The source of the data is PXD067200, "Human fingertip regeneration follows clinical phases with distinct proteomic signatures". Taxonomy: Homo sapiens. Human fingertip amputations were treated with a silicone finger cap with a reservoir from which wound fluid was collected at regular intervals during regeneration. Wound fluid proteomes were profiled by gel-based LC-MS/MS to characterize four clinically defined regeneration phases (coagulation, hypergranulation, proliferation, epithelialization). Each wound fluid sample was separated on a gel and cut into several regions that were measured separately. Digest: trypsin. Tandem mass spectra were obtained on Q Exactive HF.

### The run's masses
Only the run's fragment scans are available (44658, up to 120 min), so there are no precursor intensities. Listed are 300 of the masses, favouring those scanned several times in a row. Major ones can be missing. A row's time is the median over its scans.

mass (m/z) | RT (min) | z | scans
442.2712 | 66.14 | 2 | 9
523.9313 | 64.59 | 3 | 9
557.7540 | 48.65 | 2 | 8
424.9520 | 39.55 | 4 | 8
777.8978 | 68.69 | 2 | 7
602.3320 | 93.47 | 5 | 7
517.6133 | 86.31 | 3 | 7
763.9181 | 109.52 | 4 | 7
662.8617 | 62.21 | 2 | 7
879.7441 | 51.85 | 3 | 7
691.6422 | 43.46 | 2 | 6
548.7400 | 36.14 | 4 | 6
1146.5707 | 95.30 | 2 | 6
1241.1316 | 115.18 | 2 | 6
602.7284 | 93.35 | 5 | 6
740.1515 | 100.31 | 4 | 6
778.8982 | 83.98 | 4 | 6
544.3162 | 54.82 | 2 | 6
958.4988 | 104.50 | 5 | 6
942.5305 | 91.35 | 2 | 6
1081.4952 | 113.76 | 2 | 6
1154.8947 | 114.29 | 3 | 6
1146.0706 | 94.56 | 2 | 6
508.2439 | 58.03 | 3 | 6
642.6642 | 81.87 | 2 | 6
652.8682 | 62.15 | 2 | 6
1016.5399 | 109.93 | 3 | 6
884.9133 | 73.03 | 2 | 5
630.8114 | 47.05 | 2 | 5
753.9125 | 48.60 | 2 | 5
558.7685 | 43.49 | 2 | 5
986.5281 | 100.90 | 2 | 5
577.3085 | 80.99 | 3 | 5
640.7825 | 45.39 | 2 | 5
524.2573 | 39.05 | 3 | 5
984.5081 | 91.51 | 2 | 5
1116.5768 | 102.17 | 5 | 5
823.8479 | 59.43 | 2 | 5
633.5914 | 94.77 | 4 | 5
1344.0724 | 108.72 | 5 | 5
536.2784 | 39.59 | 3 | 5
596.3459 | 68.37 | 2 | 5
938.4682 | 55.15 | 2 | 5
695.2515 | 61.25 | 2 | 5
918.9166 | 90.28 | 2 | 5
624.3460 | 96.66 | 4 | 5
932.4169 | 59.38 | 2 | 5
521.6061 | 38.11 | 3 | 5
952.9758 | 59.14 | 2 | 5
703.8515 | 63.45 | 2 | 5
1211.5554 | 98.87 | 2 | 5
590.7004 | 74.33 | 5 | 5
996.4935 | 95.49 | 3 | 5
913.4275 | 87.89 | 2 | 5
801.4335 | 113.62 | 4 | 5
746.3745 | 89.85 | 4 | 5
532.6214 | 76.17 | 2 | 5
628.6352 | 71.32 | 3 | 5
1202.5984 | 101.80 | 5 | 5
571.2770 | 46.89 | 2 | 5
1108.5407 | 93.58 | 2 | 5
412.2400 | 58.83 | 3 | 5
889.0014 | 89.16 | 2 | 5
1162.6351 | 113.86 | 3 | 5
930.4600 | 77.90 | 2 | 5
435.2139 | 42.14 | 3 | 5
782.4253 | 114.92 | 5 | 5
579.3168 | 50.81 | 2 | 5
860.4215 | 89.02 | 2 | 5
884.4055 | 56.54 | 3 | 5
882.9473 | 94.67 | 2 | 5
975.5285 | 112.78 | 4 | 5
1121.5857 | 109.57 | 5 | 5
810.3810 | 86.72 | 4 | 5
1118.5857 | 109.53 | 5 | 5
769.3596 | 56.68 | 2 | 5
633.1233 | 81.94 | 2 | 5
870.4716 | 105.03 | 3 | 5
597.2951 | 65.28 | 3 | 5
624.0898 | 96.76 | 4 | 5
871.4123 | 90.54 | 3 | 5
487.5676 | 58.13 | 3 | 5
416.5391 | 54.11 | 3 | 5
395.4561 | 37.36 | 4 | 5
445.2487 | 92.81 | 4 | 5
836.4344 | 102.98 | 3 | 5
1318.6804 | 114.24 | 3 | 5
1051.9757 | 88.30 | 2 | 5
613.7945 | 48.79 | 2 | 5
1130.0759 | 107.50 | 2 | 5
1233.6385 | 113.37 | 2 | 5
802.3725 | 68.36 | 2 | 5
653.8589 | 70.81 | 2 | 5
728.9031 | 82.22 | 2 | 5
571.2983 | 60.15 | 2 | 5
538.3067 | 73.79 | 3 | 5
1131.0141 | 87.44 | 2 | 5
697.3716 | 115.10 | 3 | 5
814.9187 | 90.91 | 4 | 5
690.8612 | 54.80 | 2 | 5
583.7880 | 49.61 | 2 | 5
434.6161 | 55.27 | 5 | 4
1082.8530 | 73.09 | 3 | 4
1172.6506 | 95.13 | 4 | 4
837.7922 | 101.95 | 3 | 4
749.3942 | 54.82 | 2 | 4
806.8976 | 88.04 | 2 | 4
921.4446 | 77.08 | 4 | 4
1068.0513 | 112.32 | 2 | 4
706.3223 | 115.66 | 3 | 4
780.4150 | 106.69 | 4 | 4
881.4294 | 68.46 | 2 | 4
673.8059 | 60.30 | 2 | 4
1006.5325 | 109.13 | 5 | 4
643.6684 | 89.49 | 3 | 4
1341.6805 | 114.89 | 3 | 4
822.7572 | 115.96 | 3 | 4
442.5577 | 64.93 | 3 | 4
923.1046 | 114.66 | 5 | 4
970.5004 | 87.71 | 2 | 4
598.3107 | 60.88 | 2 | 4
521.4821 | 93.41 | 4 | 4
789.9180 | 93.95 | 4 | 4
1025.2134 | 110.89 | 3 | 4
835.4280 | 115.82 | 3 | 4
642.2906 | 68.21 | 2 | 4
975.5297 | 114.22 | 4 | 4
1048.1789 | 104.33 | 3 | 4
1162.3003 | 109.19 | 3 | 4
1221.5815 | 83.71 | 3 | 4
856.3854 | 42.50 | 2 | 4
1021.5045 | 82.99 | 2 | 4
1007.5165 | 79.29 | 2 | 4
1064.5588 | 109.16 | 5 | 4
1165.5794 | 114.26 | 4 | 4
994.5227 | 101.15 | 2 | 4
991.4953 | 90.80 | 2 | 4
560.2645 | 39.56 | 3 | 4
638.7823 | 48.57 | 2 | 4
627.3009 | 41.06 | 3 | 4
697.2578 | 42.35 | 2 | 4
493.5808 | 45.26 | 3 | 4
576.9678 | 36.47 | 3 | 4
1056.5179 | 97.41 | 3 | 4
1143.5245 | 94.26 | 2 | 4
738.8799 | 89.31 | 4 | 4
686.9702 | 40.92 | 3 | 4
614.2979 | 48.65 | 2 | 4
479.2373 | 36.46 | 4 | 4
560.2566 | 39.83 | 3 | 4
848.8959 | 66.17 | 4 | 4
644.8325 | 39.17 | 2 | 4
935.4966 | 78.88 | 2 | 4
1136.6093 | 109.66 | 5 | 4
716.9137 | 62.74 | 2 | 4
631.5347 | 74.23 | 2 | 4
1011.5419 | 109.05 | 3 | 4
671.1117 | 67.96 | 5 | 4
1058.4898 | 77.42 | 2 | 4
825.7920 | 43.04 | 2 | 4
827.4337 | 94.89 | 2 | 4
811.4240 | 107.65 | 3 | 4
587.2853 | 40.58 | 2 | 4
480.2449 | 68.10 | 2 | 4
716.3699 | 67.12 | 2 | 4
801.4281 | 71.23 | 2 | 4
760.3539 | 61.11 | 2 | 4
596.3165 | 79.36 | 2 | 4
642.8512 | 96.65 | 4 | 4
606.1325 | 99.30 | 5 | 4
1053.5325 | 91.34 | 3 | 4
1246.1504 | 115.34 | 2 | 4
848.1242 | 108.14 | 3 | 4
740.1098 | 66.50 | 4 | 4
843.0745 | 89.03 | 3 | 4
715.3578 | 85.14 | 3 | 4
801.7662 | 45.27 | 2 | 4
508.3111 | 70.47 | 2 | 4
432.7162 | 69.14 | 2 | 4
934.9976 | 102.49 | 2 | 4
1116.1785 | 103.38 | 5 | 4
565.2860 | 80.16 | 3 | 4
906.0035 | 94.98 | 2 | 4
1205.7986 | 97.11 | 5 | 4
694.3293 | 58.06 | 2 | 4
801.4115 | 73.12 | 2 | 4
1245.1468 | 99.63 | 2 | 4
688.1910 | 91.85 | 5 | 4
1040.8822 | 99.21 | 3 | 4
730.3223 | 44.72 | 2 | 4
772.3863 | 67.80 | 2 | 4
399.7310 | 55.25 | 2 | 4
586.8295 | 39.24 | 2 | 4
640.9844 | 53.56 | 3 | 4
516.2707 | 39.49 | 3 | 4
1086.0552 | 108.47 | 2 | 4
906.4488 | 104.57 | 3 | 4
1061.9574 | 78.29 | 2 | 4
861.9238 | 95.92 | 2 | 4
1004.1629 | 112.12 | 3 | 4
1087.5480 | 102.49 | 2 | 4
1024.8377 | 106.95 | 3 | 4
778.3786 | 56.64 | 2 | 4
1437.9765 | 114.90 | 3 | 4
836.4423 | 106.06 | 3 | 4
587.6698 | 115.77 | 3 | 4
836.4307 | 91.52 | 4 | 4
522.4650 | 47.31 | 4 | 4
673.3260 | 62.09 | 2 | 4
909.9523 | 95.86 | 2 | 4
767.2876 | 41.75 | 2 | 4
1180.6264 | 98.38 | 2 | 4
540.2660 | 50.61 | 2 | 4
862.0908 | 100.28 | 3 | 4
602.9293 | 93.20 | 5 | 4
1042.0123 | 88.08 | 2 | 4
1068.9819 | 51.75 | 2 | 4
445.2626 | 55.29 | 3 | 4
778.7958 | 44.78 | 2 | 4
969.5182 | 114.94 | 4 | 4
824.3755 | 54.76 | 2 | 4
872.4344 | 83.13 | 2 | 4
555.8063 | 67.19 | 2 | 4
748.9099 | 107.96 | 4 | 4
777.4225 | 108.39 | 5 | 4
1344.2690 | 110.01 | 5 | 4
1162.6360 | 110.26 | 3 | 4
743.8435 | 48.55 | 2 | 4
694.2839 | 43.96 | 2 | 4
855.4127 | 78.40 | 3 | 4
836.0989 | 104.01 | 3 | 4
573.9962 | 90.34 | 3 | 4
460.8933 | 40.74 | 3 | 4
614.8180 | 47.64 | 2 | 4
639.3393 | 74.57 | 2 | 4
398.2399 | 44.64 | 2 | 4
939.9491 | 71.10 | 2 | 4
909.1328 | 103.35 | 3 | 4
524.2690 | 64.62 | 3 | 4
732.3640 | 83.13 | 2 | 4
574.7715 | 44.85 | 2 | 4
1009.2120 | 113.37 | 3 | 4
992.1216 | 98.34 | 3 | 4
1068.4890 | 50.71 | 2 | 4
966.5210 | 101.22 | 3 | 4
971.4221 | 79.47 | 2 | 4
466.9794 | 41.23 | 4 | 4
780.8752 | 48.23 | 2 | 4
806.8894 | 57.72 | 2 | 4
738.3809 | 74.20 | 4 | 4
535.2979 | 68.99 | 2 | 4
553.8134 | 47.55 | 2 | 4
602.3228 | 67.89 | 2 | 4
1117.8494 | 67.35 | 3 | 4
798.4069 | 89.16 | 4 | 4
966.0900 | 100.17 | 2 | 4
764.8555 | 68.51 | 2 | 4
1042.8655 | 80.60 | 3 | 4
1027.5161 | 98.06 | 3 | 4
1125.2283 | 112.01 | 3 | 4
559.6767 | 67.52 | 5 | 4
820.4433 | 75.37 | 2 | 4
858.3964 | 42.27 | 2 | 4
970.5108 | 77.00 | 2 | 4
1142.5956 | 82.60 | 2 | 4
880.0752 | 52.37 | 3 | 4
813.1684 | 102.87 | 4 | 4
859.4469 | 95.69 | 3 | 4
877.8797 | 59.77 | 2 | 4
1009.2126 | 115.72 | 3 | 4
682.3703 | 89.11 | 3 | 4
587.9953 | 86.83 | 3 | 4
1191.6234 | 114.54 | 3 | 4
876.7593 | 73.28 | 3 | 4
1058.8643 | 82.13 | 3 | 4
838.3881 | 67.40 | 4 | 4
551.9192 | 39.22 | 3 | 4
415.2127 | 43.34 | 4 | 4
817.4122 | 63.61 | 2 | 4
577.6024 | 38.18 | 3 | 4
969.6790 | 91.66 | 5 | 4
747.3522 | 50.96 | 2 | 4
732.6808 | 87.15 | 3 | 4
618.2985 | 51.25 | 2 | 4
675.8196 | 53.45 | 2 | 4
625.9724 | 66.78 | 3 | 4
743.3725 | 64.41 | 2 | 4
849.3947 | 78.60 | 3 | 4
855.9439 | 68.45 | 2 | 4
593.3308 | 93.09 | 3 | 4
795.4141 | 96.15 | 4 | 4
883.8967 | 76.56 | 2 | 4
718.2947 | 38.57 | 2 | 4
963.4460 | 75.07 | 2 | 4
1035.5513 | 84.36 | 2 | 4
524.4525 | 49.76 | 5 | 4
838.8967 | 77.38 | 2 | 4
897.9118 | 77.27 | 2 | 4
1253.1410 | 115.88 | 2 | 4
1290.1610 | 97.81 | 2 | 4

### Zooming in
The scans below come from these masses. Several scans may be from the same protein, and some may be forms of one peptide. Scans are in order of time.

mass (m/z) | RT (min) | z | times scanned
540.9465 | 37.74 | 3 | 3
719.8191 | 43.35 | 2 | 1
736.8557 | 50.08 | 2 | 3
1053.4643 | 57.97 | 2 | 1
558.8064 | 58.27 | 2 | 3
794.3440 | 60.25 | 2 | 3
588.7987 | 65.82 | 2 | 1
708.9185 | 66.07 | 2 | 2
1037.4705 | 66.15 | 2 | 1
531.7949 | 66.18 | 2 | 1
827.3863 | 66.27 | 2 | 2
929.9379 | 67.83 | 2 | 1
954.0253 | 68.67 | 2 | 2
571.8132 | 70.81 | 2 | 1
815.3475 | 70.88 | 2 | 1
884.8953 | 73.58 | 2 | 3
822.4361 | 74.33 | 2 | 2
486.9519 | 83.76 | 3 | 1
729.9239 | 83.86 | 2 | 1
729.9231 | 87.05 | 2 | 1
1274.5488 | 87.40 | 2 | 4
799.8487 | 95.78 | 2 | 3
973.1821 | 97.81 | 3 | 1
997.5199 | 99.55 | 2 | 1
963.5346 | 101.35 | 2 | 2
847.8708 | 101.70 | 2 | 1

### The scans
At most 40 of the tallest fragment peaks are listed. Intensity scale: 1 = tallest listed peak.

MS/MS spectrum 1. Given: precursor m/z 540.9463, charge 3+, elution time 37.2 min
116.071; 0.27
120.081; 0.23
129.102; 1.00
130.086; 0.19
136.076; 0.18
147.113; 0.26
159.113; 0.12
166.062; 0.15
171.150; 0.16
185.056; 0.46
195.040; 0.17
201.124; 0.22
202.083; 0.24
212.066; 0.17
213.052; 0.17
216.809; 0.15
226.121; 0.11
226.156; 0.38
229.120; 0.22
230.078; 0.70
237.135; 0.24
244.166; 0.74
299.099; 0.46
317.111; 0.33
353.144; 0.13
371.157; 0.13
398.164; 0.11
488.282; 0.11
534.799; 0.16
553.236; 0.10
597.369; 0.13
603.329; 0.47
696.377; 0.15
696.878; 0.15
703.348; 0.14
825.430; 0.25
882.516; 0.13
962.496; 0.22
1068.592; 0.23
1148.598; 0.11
Fragment assignments:
147.11,y1 +K
244.17,y2 +P
597.37,y5 +PQK
882.52,y7 +ER
1068.59,y8 +W
534.80,y8++
603.33,y9++ +H
696.38,y11++ +SV
230.08,b2 +DN
317.11,b3 +S
553.24,b5 +VH
129.10,y1-H2O
130.09,y1-NH3
226.16,y2-H2O
212.07,b2-H2O
213.05,b2-NH3
299.10,b3-H2O
398.16,b4-H2O
202.08,a2
237.14,int(VH)
696.88,y11++ isotope
Interpretation: DNSVHWERPQKPK
Estimated confidence: very strong
From: Alpha-2-macroglobulin (A2M, P01023)

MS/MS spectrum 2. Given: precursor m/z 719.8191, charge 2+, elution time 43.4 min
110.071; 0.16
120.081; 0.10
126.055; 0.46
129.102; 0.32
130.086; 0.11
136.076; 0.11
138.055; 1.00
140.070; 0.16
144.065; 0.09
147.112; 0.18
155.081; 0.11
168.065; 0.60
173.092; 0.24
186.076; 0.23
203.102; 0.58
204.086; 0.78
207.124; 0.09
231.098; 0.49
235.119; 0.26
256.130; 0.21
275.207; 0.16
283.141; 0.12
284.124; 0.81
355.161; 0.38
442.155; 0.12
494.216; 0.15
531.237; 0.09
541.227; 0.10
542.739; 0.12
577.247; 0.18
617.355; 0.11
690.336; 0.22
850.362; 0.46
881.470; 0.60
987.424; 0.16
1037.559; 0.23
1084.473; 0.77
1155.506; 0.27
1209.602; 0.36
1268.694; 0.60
Fragment assignments:
577.25,y5
690.34,y6 +I
850.36,y7 +C[Carbamidomethyl]
987.42,y8 +H
494.22,y8++
1084.47,y9 +P
542.74,y9++
1155.51,y10 +A
284.12,b2 +[Delta:H(2)C(2)]-EQ
355.16,b3 +A
256.13,a2
110.07,H immonium
Interpretation: [Delta:H(2)C(2)]-EQAPHC[Carbamidomethyl]IC[Carbamidomethyl]ANGR
Estimated confidence: strong
From: Alpha-2-macroglobulin (A2M, P01023)

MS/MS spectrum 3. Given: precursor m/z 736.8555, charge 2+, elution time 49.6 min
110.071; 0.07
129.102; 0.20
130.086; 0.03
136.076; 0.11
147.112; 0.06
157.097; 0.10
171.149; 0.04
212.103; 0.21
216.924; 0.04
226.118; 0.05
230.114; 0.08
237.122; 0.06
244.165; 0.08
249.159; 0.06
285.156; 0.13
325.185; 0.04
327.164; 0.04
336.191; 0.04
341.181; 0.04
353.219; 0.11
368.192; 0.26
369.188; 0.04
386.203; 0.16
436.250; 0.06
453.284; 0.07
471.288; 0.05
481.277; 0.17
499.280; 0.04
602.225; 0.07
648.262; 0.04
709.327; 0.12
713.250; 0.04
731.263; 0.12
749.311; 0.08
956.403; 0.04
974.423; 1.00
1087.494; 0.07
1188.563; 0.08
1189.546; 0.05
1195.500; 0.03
Fragment assignments:
147.11,y1 +K
244.17,y2 +P
648.26,y5 +C[Carbamidomethyl]DE
749.31,y6 +T
974.42,y8 +PQ
1087.49,y9 +L
1188.56,y10 +T
157.10,b2 +GV
285.16,b3 +Q
386.20,b4 +T
499.28,b5 +L
130.09,y1-NH3
956.40,y8-H2O
368.19,b4-H2O
481.28,b5-H2O
129.10,a2
212.10,int(QT-H2O)
226.12,int(PQ)
230.11,int(QT)
327.16,int(PQT)
602.23,int(PQTC[Carbamidomethyl]D)
731.26,int(PQTC[Carbamidomethyl]DE)
Interpretation: GVQTLPQTC[Carbamidomethyl]DEPK
Estimated confidence: very strong
From: Alpha-2-macroglobulin (A2M, P01023)

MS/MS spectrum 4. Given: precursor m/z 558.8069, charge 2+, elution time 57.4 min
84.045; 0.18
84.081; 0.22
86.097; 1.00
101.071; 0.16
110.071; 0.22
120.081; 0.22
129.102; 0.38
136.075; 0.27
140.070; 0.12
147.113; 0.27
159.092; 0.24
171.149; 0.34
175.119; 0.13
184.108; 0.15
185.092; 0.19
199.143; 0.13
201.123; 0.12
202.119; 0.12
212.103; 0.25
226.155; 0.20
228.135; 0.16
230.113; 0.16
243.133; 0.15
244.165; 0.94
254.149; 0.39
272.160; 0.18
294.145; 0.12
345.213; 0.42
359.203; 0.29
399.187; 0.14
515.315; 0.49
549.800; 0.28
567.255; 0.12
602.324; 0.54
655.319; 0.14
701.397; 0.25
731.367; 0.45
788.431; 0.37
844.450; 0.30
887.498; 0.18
Fragment assignments:
147.11,y1 +K
244.17,y2 +P
345.21,y3 +T
515.32,y5 +AV
701.40,y6 +W
788.43,y7 +S
887.50,y8 +V
230.11,b2 +QT
129.10,y1-H2O
226.16,y2-H2O
212.10,b2-H2O
399.19,b4-NH3
655.32,b6-H2O
101.07,a1
202.12,a2
549.80,prec-H2O++
201.12,int(TV)
254.15,int(AVT-H2O)
272.16,int(AVT)
84.05,Q-NH3 immonium
84.08,K-NH3 immonium
159.09,W immonium
Interpretation: QTVSWAVTPK
Estimated confidence: very strong
From: Alpha-2-macroglobulin (A2M, P01023)

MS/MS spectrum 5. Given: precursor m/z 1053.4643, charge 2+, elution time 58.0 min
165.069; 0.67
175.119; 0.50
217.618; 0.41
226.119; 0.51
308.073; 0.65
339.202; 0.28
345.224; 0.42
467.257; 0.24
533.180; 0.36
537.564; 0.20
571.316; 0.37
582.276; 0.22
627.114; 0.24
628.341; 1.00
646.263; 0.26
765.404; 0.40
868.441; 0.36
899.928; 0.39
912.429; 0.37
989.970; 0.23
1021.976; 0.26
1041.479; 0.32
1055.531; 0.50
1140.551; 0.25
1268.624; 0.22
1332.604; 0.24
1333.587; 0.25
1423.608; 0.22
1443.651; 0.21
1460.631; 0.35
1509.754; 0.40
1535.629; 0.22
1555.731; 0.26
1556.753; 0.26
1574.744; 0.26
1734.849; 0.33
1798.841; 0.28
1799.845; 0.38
Fragment assignments:
175.12,y1 +R
345.22,y3 +GL
571.32,y5 +PE
628.34,y6 +G
765.40,y7 +H
912.43,y8 +M[Oxidation]
1041.48,y9 +E
1332.60,y11 +QY
1460.63,y12 +Q
1798.84,y15 +PQL
899.93,y15++
308.07,b2 +M[Oxidation]C[Carbamidomethyl]
533.18,b4 +PQ
646.26,b5 +L
1535.63,b12
1443.65,y12-NH3
1555.73,y13-H2O
1734.85,y15-CH4SO
226.12,int(PQ)
339.20,int(PQL)
467.26,int(PQLQ)
1799.85,y15 isotope
Interpretation: M[Oxidation]C[Carbamidomethyl]PQLQQYEM[Oxidation]HGPEGLR
Estimated confidence: very strong
From: Alpha-2-macroglobulin (A2M, P01023)

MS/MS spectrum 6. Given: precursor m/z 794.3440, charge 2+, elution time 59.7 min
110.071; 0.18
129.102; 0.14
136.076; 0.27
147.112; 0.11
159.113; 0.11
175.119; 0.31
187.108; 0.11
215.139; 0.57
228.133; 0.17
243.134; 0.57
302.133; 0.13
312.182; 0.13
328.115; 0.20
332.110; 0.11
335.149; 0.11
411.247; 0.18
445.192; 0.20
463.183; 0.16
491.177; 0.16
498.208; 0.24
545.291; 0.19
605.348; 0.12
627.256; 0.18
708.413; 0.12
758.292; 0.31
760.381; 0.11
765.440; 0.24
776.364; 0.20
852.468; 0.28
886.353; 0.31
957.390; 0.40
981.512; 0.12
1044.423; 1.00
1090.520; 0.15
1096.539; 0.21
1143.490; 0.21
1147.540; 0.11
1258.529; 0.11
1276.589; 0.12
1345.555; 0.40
Fragment assignments:
175.12,y1 +R
335.15,y2 +C[Carbamidomethyl]
498.21,y3 +Y
627.26,y4 +E
758.29,y5 +M
886.35,y6 +Q
957.39,y7 +A
1044.42,y8 +S
1143.49,y9 +V
1258.53,y10 +D
1345.56,y11 +S
243.13,b2 +LE
445.19,b4 +SD
215.14,a2
159.11,int(VS-CO)
187.11,int(VS)
302.13,int(SDV)
332.11,int(ESD)
136.08,Y immonium
Interpretation: LESDVSAQMEYC[Carbamidomethyl]R
Estimated confidence: very strong
From: Fibrinogen beta chain (FGB, P02675)

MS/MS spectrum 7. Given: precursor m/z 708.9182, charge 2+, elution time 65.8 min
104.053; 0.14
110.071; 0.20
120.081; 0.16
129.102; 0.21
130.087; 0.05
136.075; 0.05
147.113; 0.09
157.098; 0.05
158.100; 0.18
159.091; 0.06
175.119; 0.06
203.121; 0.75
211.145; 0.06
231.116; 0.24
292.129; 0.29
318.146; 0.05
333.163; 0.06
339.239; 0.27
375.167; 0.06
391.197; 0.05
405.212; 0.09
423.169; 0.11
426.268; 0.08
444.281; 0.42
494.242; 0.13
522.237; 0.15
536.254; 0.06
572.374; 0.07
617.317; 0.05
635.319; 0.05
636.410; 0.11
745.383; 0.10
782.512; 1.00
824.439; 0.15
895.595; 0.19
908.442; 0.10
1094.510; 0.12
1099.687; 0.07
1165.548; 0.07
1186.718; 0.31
Fragment assignments:
147.11,y1 +K
444.28,y4 +PTV
572.37,y5 +K
782.51,y7 +PL
895.60,y8 +I
1099.69,y10 +GF
1186.72,y11 +S
231.12,b2 +MV
318.15,b3 +S
375.17,b4 +G
522.24,b5 +F
635.32,b6 +I
129.10,y1-H2O
130.09,y1-NH3
426.27,y4-H2O
617.32,b6-H2O
203.12,a2
494.24,a5
211.15,int(IP)
292.13,int(SGF)
339.24,int(PLK)
391.20,int(VSGF)
405.21,int(SGFI)
636.41,int(PLKPTV)
104.05,M immonium
120.08,F immonium
Interpretation: MVSGFIPLKPTVK
Estimated confidence: very strong
From: Alpha-2-macroglobulin (A2M, P01023) (or a close relative)

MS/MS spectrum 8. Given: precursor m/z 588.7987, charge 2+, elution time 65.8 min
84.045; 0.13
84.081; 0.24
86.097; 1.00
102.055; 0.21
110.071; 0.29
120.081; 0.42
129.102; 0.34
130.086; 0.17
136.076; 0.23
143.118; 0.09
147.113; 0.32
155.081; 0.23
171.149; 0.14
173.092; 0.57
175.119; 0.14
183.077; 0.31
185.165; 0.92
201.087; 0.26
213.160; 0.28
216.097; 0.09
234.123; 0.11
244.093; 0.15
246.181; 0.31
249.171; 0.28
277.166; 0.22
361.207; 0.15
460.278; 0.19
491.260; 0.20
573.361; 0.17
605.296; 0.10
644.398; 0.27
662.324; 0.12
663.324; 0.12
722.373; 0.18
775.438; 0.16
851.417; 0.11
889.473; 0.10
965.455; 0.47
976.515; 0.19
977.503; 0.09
Fragment assignments:
147.11,y1 +K
246.18,y2 +V
361.21,y3 +D
460.28,y4 +V
573.36,y5 +I
644.40,y6 +A
775.44,y7 +M
889.47,y8 +N
976.52,y9 +S
201.09,b2 +[Acetyl]-SA
129.10,y1-H2O
130.09,y1-NH3
183.08,b2-H2O
102.06,a1
173.09,a2
185.17,int(IV-CO)
213.16,int(IV)
84.08,K-NH3 immonium
86.10,L/I immonium
Interpretation: [Acetyl]-SASNMAIVDVK
Estimated confidence: strong
From: Alpha-2-macroglobulin (A2M, P01023)

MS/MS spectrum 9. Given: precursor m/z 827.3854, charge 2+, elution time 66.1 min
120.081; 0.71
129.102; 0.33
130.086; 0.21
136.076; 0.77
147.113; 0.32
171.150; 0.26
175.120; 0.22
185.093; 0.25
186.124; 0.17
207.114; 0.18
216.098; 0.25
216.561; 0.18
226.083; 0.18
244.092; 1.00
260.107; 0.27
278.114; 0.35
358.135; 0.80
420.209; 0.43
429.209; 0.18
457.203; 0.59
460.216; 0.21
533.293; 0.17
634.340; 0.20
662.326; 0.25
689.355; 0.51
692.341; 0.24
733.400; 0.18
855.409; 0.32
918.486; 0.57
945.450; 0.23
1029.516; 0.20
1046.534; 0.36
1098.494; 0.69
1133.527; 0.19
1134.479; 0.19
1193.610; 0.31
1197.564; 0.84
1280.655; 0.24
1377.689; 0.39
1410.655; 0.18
Fragment assignments:
147.11,y1 +K
692.34,y6
855.41,y7 +Y
1098.49,y9 +NE
1197.56,y10 +V
244.09,b2 +NE
358.14,b3 +N
457.20,b4 +V
129.10,y1-H2O
130.09,y1-NH3
226.08,b2-H2O
216.10,a2
429.21,a4
136.08,Y immonium
Interpretation: NENVVNEYSSELEK
Estimated confidence: very strong
From: Fibrinogen beta chain (FGB, P02675)

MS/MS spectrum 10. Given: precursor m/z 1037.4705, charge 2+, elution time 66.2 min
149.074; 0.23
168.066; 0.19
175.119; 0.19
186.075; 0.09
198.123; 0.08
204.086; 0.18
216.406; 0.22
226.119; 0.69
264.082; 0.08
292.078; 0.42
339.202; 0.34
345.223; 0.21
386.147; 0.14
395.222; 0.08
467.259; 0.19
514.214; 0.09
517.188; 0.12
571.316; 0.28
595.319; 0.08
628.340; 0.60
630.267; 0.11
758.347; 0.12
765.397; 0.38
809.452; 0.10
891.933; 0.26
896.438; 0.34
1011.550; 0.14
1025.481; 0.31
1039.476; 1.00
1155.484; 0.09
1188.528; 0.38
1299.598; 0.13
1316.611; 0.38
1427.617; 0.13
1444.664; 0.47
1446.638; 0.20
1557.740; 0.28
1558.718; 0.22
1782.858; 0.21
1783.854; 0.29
Relative to scan 5, the neutral mass is about 31.99 Da lighter. Recurring here: scan 5's y1, y3, y5, y6 and y7.
Fragment assignments:
175.12,y1 +R
345.22,y3 +GL
571.32,y5 +PE
628.34,y6 +G
765.40,y7 +H
896.44,y8 +M
1025.48,y9 +E
1188.53,y10 +Y
1316.61,y11 +Q
1444.66,y12 +Q
1557.74,y13 +L
1782.86,y15 +PQ
891.93,y15++
292.08,b2 +MC[Carbamidomethyl]
517.19,b4 +PQ
630.27,b5 +L
1427.62,y12-NH3
264.08,a2
198.12,int(PQ-CO)
226.12,int(PQ)
339.20,int(PQL)
386.15,int(C[Carbamidomethyl]PQ)
467.26,int(PQLQ)
595.32,int(PQLQQ)
1783.85,y15 isotope
Interpretation: MC[Carbamidomethyl]PQLQQYEMHGPEGLR
Estimated confidence: very strong
From: Alpha-2-macroglobulin (A2M, P01023)

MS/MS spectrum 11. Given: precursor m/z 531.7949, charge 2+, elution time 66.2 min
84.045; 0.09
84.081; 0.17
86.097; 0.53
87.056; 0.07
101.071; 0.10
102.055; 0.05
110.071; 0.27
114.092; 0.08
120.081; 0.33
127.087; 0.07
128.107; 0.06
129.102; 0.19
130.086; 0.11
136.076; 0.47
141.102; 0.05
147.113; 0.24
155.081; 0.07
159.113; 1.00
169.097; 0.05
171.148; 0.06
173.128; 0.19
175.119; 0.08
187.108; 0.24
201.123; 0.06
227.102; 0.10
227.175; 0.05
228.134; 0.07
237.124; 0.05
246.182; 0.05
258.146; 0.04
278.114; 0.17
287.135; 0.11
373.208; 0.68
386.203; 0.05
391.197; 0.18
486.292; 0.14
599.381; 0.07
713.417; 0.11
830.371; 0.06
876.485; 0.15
Fragment assignments:
147.11,y1 +K
373.21,y3 +PE
486.29,y4 +L
599.38,y5 +L
713.42,y6 +N
876.49,y7 +Y
187.11,b2 +SV
129.10,y1-H2O
130.09,y1-NH3
258.15,y2-H2O
169.10,b2-H2O
159.11,a2
227.10,int(PE)
227.18,int(LL)
228.13,int(NL)
278.11,int(YN)
391.20,int(YNL)
84.05,E-H2O immonium
84.08,K-NH3 immonium
86.10,L/I immonium
87.06,N immonium
102.06,E immonium
136.08,Y immonium
Interpretation: SVYNLLPEK
Estimated confidence: very strong
From: Alpha-2-macroglobulin (A2M, P01023)

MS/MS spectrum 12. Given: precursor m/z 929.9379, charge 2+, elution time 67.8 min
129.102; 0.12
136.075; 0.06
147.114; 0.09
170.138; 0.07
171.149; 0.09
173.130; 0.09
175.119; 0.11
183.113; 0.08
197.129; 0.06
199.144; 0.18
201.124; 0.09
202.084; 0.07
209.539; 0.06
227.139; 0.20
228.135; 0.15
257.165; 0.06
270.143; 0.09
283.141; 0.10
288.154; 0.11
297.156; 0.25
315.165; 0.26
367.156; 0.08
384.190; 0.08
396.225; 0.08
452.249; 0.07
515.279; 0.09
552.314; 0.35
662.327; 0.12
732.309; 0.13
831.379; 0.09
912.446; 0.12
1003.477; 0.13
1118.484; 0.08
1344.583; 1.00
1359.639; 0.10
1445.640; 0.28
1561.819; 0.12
Fragment assignments:
175.12,y1 +R
732.31,y5
831.38,y6 +V
1003.48,y8 +TA
1118.48,y9 +D
1344.58,y11 +PE
1445.64,y12 +T
228.14,b2 +LN
315.17,b3 +S
515.28,b5 +VT
297.16,b3-H2O
396.23,b4-H2O
173.13,int(VT-CO)
183.11,int(VT-H2O)
201.12,int(VT)
270.14,int(SVT-H2O)
288.15,int(SVT)
136.08,Y immonium
Interpretation: LNSVTPEDTAVYYC[Carbamidomethyl]AR
Estimated confidence: very strong
From: Immunoglobulin heavy variable 6-1 (IGHV6-1, A0A0B4J1U7)

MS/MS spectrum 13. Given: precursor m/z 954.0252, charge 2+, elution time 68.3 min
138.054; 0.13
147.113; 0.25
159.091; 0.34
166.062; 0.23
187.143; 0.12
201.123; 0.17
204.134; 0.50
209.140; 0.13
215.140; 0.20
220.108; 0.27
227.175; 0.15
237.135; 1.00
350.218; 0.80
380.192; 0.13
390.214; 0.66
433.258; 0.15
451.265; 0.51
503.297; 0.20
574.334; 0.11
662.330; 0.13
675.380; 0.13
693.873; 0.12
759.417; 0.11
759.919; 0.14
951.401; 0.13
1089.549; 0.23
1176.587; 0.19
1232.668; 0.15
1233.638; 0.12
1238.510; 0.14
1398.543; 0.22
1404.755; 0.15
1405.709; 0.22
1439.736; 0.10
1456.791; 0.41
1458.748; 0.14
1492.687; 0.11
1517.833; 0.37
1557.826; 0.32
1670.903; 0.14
Fragment assignments:
1232.67,y9
1557.83,y12 +PEV
1670.90,y13 +L
237.14,b2 +VH
350.22,b3 +L
675.38,b6 +PEV
209.14,a2
159.09,W immonium
Interpretation: VHLPEVRVQVWFQNR
Estimated confidence: weak
From: Retina and anterior neural fold homeobox protein 2 (RAX2, Q96IS3), if the peptide is right

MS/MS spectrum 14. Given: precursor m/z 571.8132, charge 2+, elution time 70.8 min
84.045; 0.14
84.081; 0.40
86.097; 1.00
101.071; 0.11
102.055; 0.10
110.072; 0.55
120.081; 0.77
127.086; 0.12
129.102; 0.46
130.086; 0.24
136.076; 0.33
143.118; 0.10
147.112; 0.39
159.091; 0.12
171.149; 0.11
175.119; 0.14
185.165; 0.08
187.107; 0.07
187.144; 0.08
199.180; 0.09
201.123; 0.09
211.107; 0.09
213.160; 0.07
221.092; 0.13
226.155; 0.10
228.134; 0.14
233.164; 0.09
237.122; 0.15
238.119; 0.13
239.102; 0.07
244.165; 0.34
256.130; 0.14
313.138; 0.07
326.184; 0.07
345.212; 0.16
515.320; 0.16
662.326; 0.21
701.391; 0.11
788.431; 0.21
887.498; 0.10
Compared with scan 4, the neutral mass is about 26.01 Da heavier. Shared peaks include scan 4's y1, y2, y3, y5, y6, y7 and y8. Moved by the same mass: scan 4's b2 to 256.13.
Fragment assignments:
147.11,y1 +K
244.17,y2 +P
345.21,y3 +T
515.32,y5 +AV
701.39,y6 +W
788.43,y7 +S
887.50,y8 +V
256.13,b2 +[Delta:H(2)C(2)]-QT
129.10,y1-H2O
130.09,y1-NH3
226.16,y2-H2O
238.12,b2-H2O
239.10,b2-NH3
127.09,a1
228.13,a2
84.05,Q-NH3 immonium
84.08,K-NH3 immonium
101.07,Q immonium
159.09,W immonium
Interpretation: [Delta:H(2)C(2)]-QTVSWAVTPK
Estimated confidence: moderate
From: Alpha-2-macroglobulin (A2M, P01023), if the peptide is right

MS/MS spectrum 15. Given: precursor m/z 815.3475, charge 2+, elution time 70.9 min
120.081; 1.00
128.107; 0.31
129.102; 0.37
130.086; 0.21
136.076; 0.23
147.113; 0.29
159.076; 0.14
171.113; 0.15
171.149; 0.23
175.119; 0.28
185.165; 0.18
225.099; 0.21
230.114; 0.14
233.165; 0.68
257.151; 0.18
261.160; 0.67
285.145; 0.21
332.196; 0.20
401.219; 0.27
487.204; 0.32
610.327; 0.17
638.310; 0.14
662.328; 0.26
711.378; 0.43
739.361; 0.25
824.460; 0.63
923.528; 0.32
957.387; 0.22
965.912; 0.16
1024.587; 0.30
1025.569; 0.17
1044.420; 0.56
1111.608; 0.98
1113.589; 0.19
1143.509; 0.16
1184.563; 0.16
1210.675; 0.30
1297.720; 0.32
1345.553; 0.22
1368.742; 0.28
Fragment assignments:
175.12,y1 +R
957.39,y7
1044.42,y8 +S
1143.51,y9 +V
1345.55,y11 +SD
285.15,b2 +[Acetyl]-LE
487.20,b4 +SD
128.11,a1
257.15,a2
136.08,Y immonium
Interpretation: [Acetyl]-LESDVSAQMEYC[Carbamidomethyl]R
Estimated confidence: very weak
From: Fibrinogen beta chain (FGB, P02675), if the peptide is right

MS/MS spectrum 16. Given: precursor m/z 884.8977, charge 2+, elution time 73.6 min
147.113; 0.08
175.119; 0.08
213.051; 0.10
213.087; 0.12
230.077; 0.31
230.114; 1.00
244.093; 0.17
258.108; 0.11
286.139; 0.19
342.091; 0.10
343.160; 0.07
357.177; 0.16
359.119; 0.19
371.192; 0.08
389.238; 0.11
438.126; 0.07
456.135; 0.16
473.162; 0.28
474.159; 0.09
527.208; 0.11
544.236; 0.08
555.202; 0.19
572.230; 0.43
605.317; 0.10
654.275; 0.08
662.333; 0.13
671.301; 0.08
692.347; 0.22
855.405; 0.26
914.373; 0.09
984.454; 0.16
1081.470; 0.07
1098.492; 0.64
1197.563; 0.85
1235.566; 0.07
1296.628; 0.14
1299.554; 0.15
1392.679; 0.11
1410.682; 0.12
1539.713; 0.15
Compared with scan 9, this peptide measures about 115.02 Da heavier. The peaks in common include scan 9's y1, y6, y7, y9 and y10. Shifted by that mass: that scan's b2 to 359.12 (b3 here), b3 to 473.16 (b4 here), b4 to 572.23 (b5 here).
Fragment assignments:
147.11,y1 +K
389.24,y3 +LE
605.32,y5 +SE
692.35,y6 +S
855.41,y7 +Y
984.45,y8 +E
1098.49,y9 +N
1197.56,y10 +V
1296.63,y11 +V
1410.68,y12 +N
1539.71,y13 +E
230.08,b2 +DN
359.12,b3 +E
473.16,b4 +N
572.23,b5 +V
671.30,b6 +V
914.37,b8 +NE
1081.47,y9-NH3
1392.68,y12-H2O
213.05,b2-NH3
342.09,b3-NH3
456.14,b4-NH3
555.20,b5-NH3
654.28,b6-NH3
544.24,a5
244.09,int(NE)
343.16,int(ENV)
Interpretation: DNENVVNEYSSELEK
Estimated confidence: very strong
From: Fibrinogen beta chain (FGB, P02675)

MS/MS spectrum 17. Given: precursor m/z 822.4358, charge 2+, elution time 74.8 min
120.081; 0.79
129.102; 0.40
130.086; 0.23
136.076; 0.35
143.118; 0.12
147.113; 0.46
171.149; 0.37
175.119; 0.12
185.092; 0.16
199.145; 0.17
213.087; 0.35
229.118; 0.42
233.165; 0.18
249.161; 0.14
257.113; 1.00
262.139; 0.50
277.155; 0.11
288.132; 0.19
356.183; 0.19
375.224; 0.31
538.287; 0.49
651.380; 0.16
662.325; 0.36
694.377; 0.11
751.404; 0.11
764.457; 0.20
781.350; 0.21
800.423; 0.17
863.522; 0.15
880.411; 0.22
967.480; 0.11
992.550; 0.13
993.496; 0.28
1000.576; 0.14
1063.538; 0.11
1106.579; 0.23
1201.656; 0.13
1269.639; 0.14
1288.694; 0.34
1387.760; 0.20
Fragment assignments:
147.11,y1 +K
262.14,y2 +D
375.22,y3 +L
538.29,y4 +Y
651.38,y5 +I
764.46,y6 +L
863.52,y7 +V
1000.58,y8 +H
1201.66,y10 +SN
1288.69,y11 +S
1387.76,y12 +V
694.38,y12++
257.11,b2 +[Delta:H(2)C(2)]-TE
356.18,b3 +V
781.35,b7
880.41,b8 +V
993.50,b9 +L
1106.58,b10 +I
1269.64,b11 +Y
129.10,y1-H2O
130.09,y1-NH3
229.12,a2
249.16,int(IY-CO)
277.16,int(IY)
136.08,Y immonium
Interpretation: [Delta:H(2)C(2)]-TEVSSNHVLIYLDK
Estimated confidence: moderate
From: Alpha-2-macroglobulin (A2M, P01023), if the peptide is right

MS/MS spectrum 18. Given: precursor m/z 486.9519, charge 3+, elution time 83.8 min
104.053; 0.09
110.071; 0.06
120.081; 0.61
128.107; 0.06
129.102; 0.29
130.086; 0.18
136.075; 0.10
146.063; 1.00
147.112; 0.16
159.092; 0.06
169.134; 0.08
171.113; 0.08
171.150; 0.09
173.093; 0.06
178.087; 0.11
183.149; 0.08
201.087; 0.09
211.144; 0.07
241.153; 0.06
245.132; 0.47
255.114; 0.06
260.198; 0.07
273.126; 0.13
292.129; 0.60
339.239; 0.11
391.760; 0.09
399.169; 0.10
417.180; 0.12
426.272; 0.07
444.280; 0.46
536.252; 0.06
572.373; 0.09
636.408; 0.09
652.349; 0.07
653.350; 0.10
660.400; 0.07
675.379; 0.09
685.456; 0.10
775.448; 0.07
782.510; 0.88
Compared with scan 7, the neutral mass is about 42.01 Da heavier. Recurring here: scan 7's y1, y4, y5 and y7. Shifted by that mass: that scan's b2 to 273.13, b4 to 417.18.
Fragment assignments:
147.11,y1 +K
444.28,y4 +PTV
572.37,y5 +K
685.46,y6 +L
782.51,y7 +P
391.76,y7++
273.13,b2 +[Acetyl]-MV
417.18,b4 +SG
129.10,y1-H2O
130.09,y1-NH3
426.27,y4-H2O
255.11,b2-H2O
399.17,b4-H2O
146.06,a1
245.13,a2
183.15,int(IP-CO)
211.14,int(IP)
292.13,int(SGF)
339.24,int(PLK)
636.41,int(PLKPTV)
104.05,M immonium
120.08,F immonium
Interpretation: [Acetyl]-MVSGFIPLKPTVK
Estimated confidence: moderate
From: Alpha-2-macroglobulin (A2M, P01023) (or a close relative), if the peptide is right

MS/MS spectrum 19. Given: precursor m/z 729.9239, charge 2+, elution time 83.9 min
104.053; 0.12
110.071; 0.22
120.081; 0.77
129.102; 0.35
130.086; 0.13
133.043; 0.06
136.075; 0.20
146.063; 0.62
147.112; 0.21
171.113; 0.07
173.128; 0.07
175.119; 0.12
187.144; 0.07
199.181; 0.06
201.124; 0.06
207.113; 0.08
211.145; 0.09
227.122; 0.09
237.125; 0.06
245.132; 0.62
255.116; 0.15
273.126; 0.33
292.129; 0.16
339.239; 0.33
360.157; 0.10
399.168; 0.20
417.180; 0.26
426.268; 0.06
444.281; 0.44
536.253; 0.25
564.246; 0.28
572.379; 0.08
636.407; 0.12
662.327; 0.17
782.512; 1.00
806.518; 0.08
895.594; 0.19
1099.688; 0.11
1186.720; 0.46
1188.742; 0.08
Relative to scan 7, this peptide measures about 42.01 Da heavier. Shared peaks include that scan's y1, y4, y5, y7, y8, y10 and y11. Shifted by that mass: that scan's b2 to 273.13, b3 to 360.16, b4 to 417.18, b5 to 564.25.
Fragment assignments:
147.11,y1 +K
444.28,y4 +PTV
572.38,y5 +K
782.51,y7 +PL
895.59,y8 +I
1099.69,y10 +GF
1186.72,y11 +S
273.13,b2 +[Acetyl]-MV
360.16,b3 +S
417.18,b4 +G
564.25,b5 +F
129.10,y1-H2O
130.09,y1-NH3
426.27,y4-H2O
255.12,b2-H2O
399.17,b4-H2O
146.06,a1
245.13,a2
536.25,a5
173.13,int(TV-CO)
201.12,int(TV)
211.15,int(IP)
292.13,int(SGF)
339.24,int(PLK)
636.41,int(PLKPTV)
104.05,M immonium
120.08,F immonium
Interpretation: [Acetyl]-MVSGFIPLKPTVK
Estimated confidence: strong
From: Alpha-2-macroglobulin (A2M, P01023) (or a close relative)

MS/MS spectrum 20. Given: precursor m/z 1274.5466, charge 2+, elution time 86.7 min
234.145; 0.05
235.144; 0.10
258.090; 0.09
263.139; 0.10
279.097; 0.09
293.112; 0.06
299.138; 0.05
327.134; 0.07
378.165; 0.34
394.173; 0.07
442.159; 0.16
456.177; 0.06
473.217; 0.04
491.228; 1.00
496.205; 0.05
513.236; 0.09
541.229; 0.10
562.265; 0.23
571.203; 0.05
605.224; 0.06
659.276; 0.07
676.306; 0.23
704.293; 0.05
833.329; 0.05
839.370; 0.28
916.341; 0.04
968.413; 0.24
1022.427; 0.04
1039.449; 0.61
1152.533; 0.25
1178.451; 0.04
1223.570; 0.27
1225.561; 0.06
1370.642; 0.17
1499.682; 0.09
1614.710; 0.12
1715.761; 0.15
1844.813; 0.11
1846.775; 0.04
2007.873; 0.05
Fragment assignments:
234.15,y2 +SK
394.17,y3 +C[Carbamidomethyl]
491.23,y4 +P
562.27,y5 +A
676.31,y6 +N
839.37,y7 +Y
968.41,y8 +E
1039.45,y9 +A
1152.53,y10 +I
1223.57,y11 +A
1370.64,y12 +F
1499.68,y13 +E
1614.71,y14 +D
1715.76,y15 +T
1844.81,y16 +E
2007.87,y17 +Y
263.14,b2 +VY
378.17,b3 +D
541.23,b4 +Y
704.29,b5 +Y
833.33,b6 +E
1178.45,b9 +TDE
473.22,y4-H2O
659.28,y6-NH3
1022.43,y9-NH3
235.14,a2
513.24,a4
258.09,int(PC[Carbamidomethyl])
279.10,int(YD)
293.11,int(YE)
299.14,int(YY-CO)
327.13,int(YY)
442.16,int(YDY)
456.18,int(YYE)
571.20,int(DYYE)
605.22,int(YDYY)
Interpretation: VYDYYETDEFAIAEYNAPC[Carbamidomethyl]SK
Estimated confidence: very strong
From: Alpha-2-macroglobulin (A2M, P01023)

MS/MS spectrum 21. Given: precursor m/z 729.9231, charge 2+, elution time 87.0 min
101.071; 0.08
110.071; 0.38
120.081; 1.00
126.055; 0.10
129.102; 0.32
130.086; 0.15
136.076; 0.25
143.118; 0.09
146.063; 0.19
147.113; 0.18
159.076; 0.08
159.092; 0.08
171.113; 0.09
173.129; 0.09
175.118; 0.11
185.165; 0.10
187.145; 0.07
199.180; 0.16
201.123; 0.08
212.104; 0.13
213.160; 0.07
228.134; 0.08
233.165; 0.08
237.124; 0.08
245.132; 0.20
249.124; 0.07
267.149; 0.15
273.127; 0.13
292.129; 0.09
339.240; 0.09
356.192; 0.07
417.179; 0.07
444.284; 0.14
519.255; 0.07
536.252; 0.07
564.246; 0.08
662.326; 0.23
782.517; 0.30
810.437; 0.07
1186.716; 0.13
Against scan 7, the neutral mass is about 42.01 Da heavier. The peaks in common include scan 7's y1, y4, y7 and y11. Shifted by that mass: scan 7's b2 to 273.13, b4 to 417.18, b5 to 564.25.
Fragment assignments:
147.11,y1 +K
444.28,y4 +PTV
782.52,y7 +PLK
1186.72,y11
273.13,b2 +[Delta:H(2)C(2)]-M[Oxidation]V
417.18,b4 +SG
564.25,b5 +F
129.10,y1-H2O
130.09,y1-NH3
146.06,a1
245.13,a2
536.25,a5
173.13,int(TV-CO)
201.12,int(TV)
292.13,int(SGF)
339.24,int(PLK)
120.08,F immonium
Interpretation: [Delta:H(2)C(2)]-M[Oxidation]VSGFIPLKPTVK
Estimated confidence: strong
From: Alpha-2-macroglobulin (A2M, P01023) (or a close relative)

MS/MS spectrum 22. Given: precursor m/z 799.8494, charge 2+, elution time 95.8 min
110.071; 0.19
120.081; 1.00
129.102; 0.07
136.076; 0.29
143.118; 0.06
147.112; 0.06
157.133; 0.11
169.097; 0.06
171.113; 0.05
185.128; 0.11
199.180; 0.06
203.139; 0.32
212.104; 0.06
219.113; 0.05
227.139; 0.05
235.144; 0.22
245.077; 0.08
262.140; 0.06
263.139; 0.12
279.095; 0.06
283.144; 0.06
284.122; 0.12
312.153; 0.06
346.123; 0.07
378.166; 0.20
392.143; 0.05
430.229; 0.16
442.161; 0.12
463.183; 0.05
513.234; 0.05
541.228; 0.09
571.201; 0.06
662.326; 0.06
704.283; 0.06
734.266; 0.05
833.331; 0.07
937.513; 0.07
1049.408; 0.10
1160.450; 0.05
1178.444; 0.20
Against scan 20, this peptide measures about 949.39 Da lighter. The peaks in common include scan 20's b2, b3, b4, b5, b6 and b9. Moved by the same mass: that scan's y10 to 203.14 (y2 here).
Fragment assignments:
203.14,y2 +IA
263.14,b2 +VY
378.17,b3 +D
541.23,b4 +Y
704.28,b5 +Y
833.33,b6 +E
1049.41,b8 +TD
1178.44,b9 +E
185.13,y2-H2O
1160.45,b9-H2O
235.14,a2
513.23,a4
219.11,int(FA)
245.08,int(DE)
279.10,int(YD)
346.12,int(ETD)
392.14,int(DEF)
442.16,int(YDY)
463.18,int(DEFA)
571.20,int(DYYE)
120.08,F immonium
136.08,Y immonium
Interpretation: VYDYYETDEFAIA
Estimated confidence: very strong
From: Alpha-2-macroglobulin (A2M, P01023)

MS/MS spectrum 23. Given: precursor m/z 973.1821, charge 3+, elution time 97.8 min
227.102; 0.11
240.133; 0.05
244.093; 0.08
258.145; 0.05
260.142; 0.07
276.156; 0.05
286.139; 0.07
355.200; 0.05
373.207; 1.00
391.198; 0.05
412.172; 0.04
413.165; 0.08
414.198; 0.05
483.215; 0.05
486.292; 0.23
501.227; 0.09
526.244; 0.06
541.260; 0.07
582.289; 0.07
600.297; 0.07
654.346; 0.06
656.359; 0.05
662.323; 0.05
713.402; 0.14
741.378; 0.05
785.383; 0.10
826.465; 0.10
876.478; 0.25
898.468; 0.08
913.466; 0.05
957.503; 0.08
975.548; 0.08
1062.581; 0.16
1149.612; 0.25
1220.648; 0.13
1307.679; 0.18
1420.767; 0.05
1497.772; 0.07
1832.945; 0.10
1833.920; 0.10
Compared with scan 11, this peptide measures about 1854.95 Da heavier. The peaks in common include scan 11's y3, y4 and y7.
Fragment assignments:
276.16,y2 +EK
373.21,y3 +P
486.29,y4 +L
876.48,y7 +YNL
975.55,y8 +V
1062.58,y9 +S
1149.61,y10 +S
1220.65,y11 +A
1307.68,y12 +S
654.35,y12++
1420.77,y13 +L
286.14,b3 +AVD
414.20,b4 +Q
501.23,b5 +S
600.30,b6 +V
826.47,b8 +LL
957.50,b9 +M
1497.77,b14
355.20,y3-H2O
483.22,b5-H2O
582.29,b6-H2O
258.15,a3
227.10,int(PE)
244.09,int(DQ)
260.14,int(MK)
391.20,int(YNL)
413.17,int(PDAE)
Interpretation: AVDQSVLLMKPDAELSASSVYNLLPEK
Estimated confidence: very strong
From: Alpha-2-macroglobulin (A2M, P01023)

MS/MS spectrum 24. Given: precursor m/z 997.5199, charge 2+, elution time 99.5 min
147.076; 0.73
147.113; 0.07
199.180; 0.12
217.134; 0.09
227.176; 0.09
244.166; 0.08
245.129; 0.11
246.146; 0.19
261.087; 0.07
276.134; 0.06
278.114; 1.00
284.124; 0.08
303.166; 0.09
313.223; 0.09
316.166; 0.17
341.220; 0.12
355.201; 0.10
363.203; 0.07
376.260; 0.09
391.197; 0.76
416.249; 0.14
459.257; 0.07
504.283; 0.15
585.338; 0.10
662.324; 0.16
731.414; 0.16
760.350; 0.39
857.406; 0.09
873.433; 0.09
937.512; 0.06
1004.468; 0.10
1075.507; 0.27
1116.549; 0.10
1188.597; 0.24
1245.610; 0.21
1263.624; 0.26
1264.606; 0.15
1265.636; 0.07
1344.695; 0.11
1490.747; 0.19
Fragment assignments:
147.08,y1 +Q
246.15,y2 +V
303.17,y3 +G
416.25,y4 +L
731.41,y7 +PFA
1490.75,y13
278.11,b2 +YN
391.20,b3 +I
504.28,b4 +L
1116.55,b9
1263.62,b10 +F
261.09,b2-NH3
1245.61,b10-H2O
363.20,a3
199.18,int(IL-CO)
217.13,int(FP-CO)
227.18,int(IL)
245.13,int(FP)
316.17,int(PFA)
341.22,int(NIL)
585.34,int(PFALGV)
760.35,int(PEKEEF)
Interpretation: YNILPEKEEFPFALGVQ
Estimated confidence: very strong
From: Alpha-2-macroglobulin (A2M, P01023)

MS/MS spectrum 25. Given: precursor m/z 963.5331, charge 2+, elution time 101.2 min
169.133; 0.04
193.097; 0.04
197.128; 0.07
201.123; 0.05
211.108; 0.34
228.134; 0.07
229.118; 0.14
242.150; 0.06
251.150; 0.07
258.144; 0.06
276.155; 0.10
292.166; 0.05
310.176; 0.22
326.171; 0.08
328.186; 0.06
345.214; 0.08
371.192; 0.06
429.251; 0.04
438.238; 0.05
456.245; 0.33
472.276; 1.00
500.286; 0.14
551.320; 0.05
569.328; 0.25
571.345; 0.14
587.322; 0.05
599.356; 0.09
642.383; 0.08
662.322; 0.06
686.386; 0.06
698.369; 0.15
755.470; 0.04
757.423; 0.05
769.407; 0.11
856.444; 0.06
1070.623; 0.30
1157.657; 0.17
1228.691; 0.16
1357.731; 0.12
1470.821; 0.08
Fragment assignments:
276.16,y2 +EK
472.28,y4 +PV
571.35,y5 +V
642.38,y6 +A
755.47,y7 +L
1070.62,y10 +PAF
1157.66,y11 +S
1228.69,y12 +A
1357.73,y13 +E
1470.82,y14 +L
229.12,b2 +[Acetyl]-VS
328.19,b3 +V
456.25,b4 +Q
569.33,b5 +L
698.37,b6 +E
769.41,b7 +A
856.44,b8 +S
258.14,y2-H2O
211.11,b2-H2O
310.18,b3-H2O
438.24,b4-H2O
551.32,b5-H2O
201.12,a2
169.13,int(VP-CO)
197.13,int(VP)
228.13,int(VQ)
242.15,int(QL)
326.17,int(PVE)
371.19,int(QLE)
429.25,int(PAFL)
500.29,int(PAFLA)
599.36,int(PAFLAV)
Interpretation: [Acetyl]-VSVQLEASPAFLAVPVEK
Estimated confidence: moderate
From: Alpha-2-macroglobulin (A2M, P01023), if the peptide is right

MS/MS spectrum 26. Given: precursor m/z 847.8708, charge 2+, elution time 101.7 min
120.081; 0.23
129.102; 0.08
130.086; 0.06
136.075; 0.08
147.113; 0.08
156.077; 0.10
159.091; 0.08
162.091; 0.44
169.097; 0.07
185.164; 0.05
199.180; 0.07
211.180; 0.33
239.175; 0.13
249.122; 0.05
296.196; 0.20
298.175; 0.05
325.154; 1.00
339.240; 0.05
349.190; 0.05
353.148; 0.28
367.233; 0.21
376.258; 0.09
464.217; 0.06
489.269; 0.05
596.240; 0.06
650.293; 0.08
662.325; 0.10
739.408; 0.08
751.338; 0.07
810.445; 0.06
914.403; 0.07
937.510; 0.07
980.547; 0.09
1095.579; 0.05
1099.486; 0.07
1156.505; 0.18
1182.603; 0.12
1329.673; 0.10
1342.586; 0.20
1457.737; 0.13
Fragment assignments:
147.11,y1 +K
349.19,y3 +MA
464.22,y4 +D
650.29,y5 +W
751.34,y6 +T
914.40,y7 +Y
1099.49,y9 +GQ
1156.51,y10 +G
1342.59,y11 +W
353.15,b2 +[Delta:H(2)C(2)]-YY
129.10,y1-H2O
130.09,y1-NH3
162.09,a1
325.15,a2
136.08,Y immonium
159.09,W immonium
Interpretation: [Delta:H(2)C(2)]-YYWGGQYTWDMAK
Estimated confidence: moderate
From: Fibrinogen beta chain (FGB, P02675), if the peptide is right

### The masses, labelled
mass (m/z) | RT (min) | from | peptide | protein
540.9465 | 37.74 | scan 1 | DNSVHWERPQKPK | A2M
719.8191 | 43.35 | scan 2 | [Delta:H(2)C(2)]-EQAPHC[Carbamidomethyl]IC[Carbamidomethyl]ANGR | A2M
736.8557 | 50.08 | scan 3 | GVQTLPQTC[Carbamidomethyl]DEPK | A2M
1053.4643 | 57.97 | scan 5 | M[Oxidation]C[Carbamidomethyl]PQLQQYEM[Oxidation]HGPEGLR | A2M
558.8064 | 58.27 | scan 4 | QTVSWAVTPK | A2M
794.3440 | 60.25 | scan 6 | LESDVSAQMEYC[Carbamidomethyl]R | FGB
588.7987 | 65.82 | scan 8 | [Acetyl]-SASNMAIVDVK | A2M
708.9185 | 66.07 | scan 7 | MVSGFIPLKPTVK | A2M (or a close relative)
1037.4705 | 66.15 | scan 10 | MC[Carbamidomethyl]PQLQQYEMHGPEGLR | A2M
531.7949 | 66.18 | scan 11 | SVYNLLPEK | A2M
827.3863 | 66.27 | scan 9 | NENVVNEYSSELEK | FGB
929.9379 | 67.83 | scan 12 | LNSVTPEDTAVYYC[Carbamidomethyl]AR | IGHV6-1
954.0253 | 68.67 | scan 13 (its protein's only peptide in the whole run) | VHLPEVRVQVWFQNR (uncertain) | RAX2, if the peptide is right (rests on one peptide)
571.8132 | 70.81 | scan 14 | [Delta:H(2)C(2)]-QTVSWAVTPK (uncertain) | A2M, if the peptide is right
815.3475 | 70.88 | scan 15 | [Acetyl]-LESDVSAQMEYC[Carbamidomethyl]R (only a guess) | FGB, if the peptide is right
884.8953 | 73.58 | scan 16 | DNENVVNEYSSELEK | FGB
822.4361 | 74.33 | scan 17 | [Delta:H(2)C(2)]-TEVSSNHVLIYLDK (uncertain) | A2M, if the peptide is right
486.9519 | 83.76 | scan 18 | [Acetyl]-MVSGFIPLKPTVK (uncertain) | A2M (or a close relative), if the peptide is right
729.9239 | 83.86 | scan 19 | [Acetyl]-MVSGFIPLKPTVK | A2M (or a close relative)
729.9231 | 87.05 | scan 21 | [Delta:H(2)C(2)]-M[Oxidation]VSGFIPLKPTVK | A2M (or a close relative)
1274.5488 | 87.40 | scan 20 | VYDYYETDEFAIAEYNAPC[Carbamidomethyl]SK | A2M
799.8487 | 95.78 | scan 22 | VYDYYETDEFAIA | A2M
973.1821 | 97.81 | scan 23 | AVDQSVLLMKPDAELSASSVYNLLPEK | A2M
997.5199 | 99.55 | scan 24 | YNILPEKEEFPFALGVQ | A2M
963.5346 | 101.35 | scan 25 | [Acetyl]-VSVQLEASPAFLAVPVEK (uncertain) | A2M, if the peptide is right
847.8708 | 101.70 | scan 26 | [Delta:H(2)C(2)]-YYWGGQYTWDMAK (uncertain) | FGB, if the peptide is right

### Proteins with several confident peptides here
- Scans 1, 2, 3, 4, 5, 7, 8, 10, 11, 19, 20, 21, 22, 23 and 24: 12 peptides of Alpha-2-macroglobulin (A2M, P01023). These scans cover residues 599-625, 688-704, 842-863, 1178-1190, 1330-1356, 1374-1397 and 1449-1469 of its 1474 residues. 1 of the peptides could also come from a close relative. Scans 14, 17, 18 and 25 may belong here too.
- Scans 6, 9 and 16: 3 peptides of Fibrinogen beta chain (FGB, P02675). These scans cover residues 164-178 and 212-224 of its 491 residues. Scans 15 and 26 may belong here too.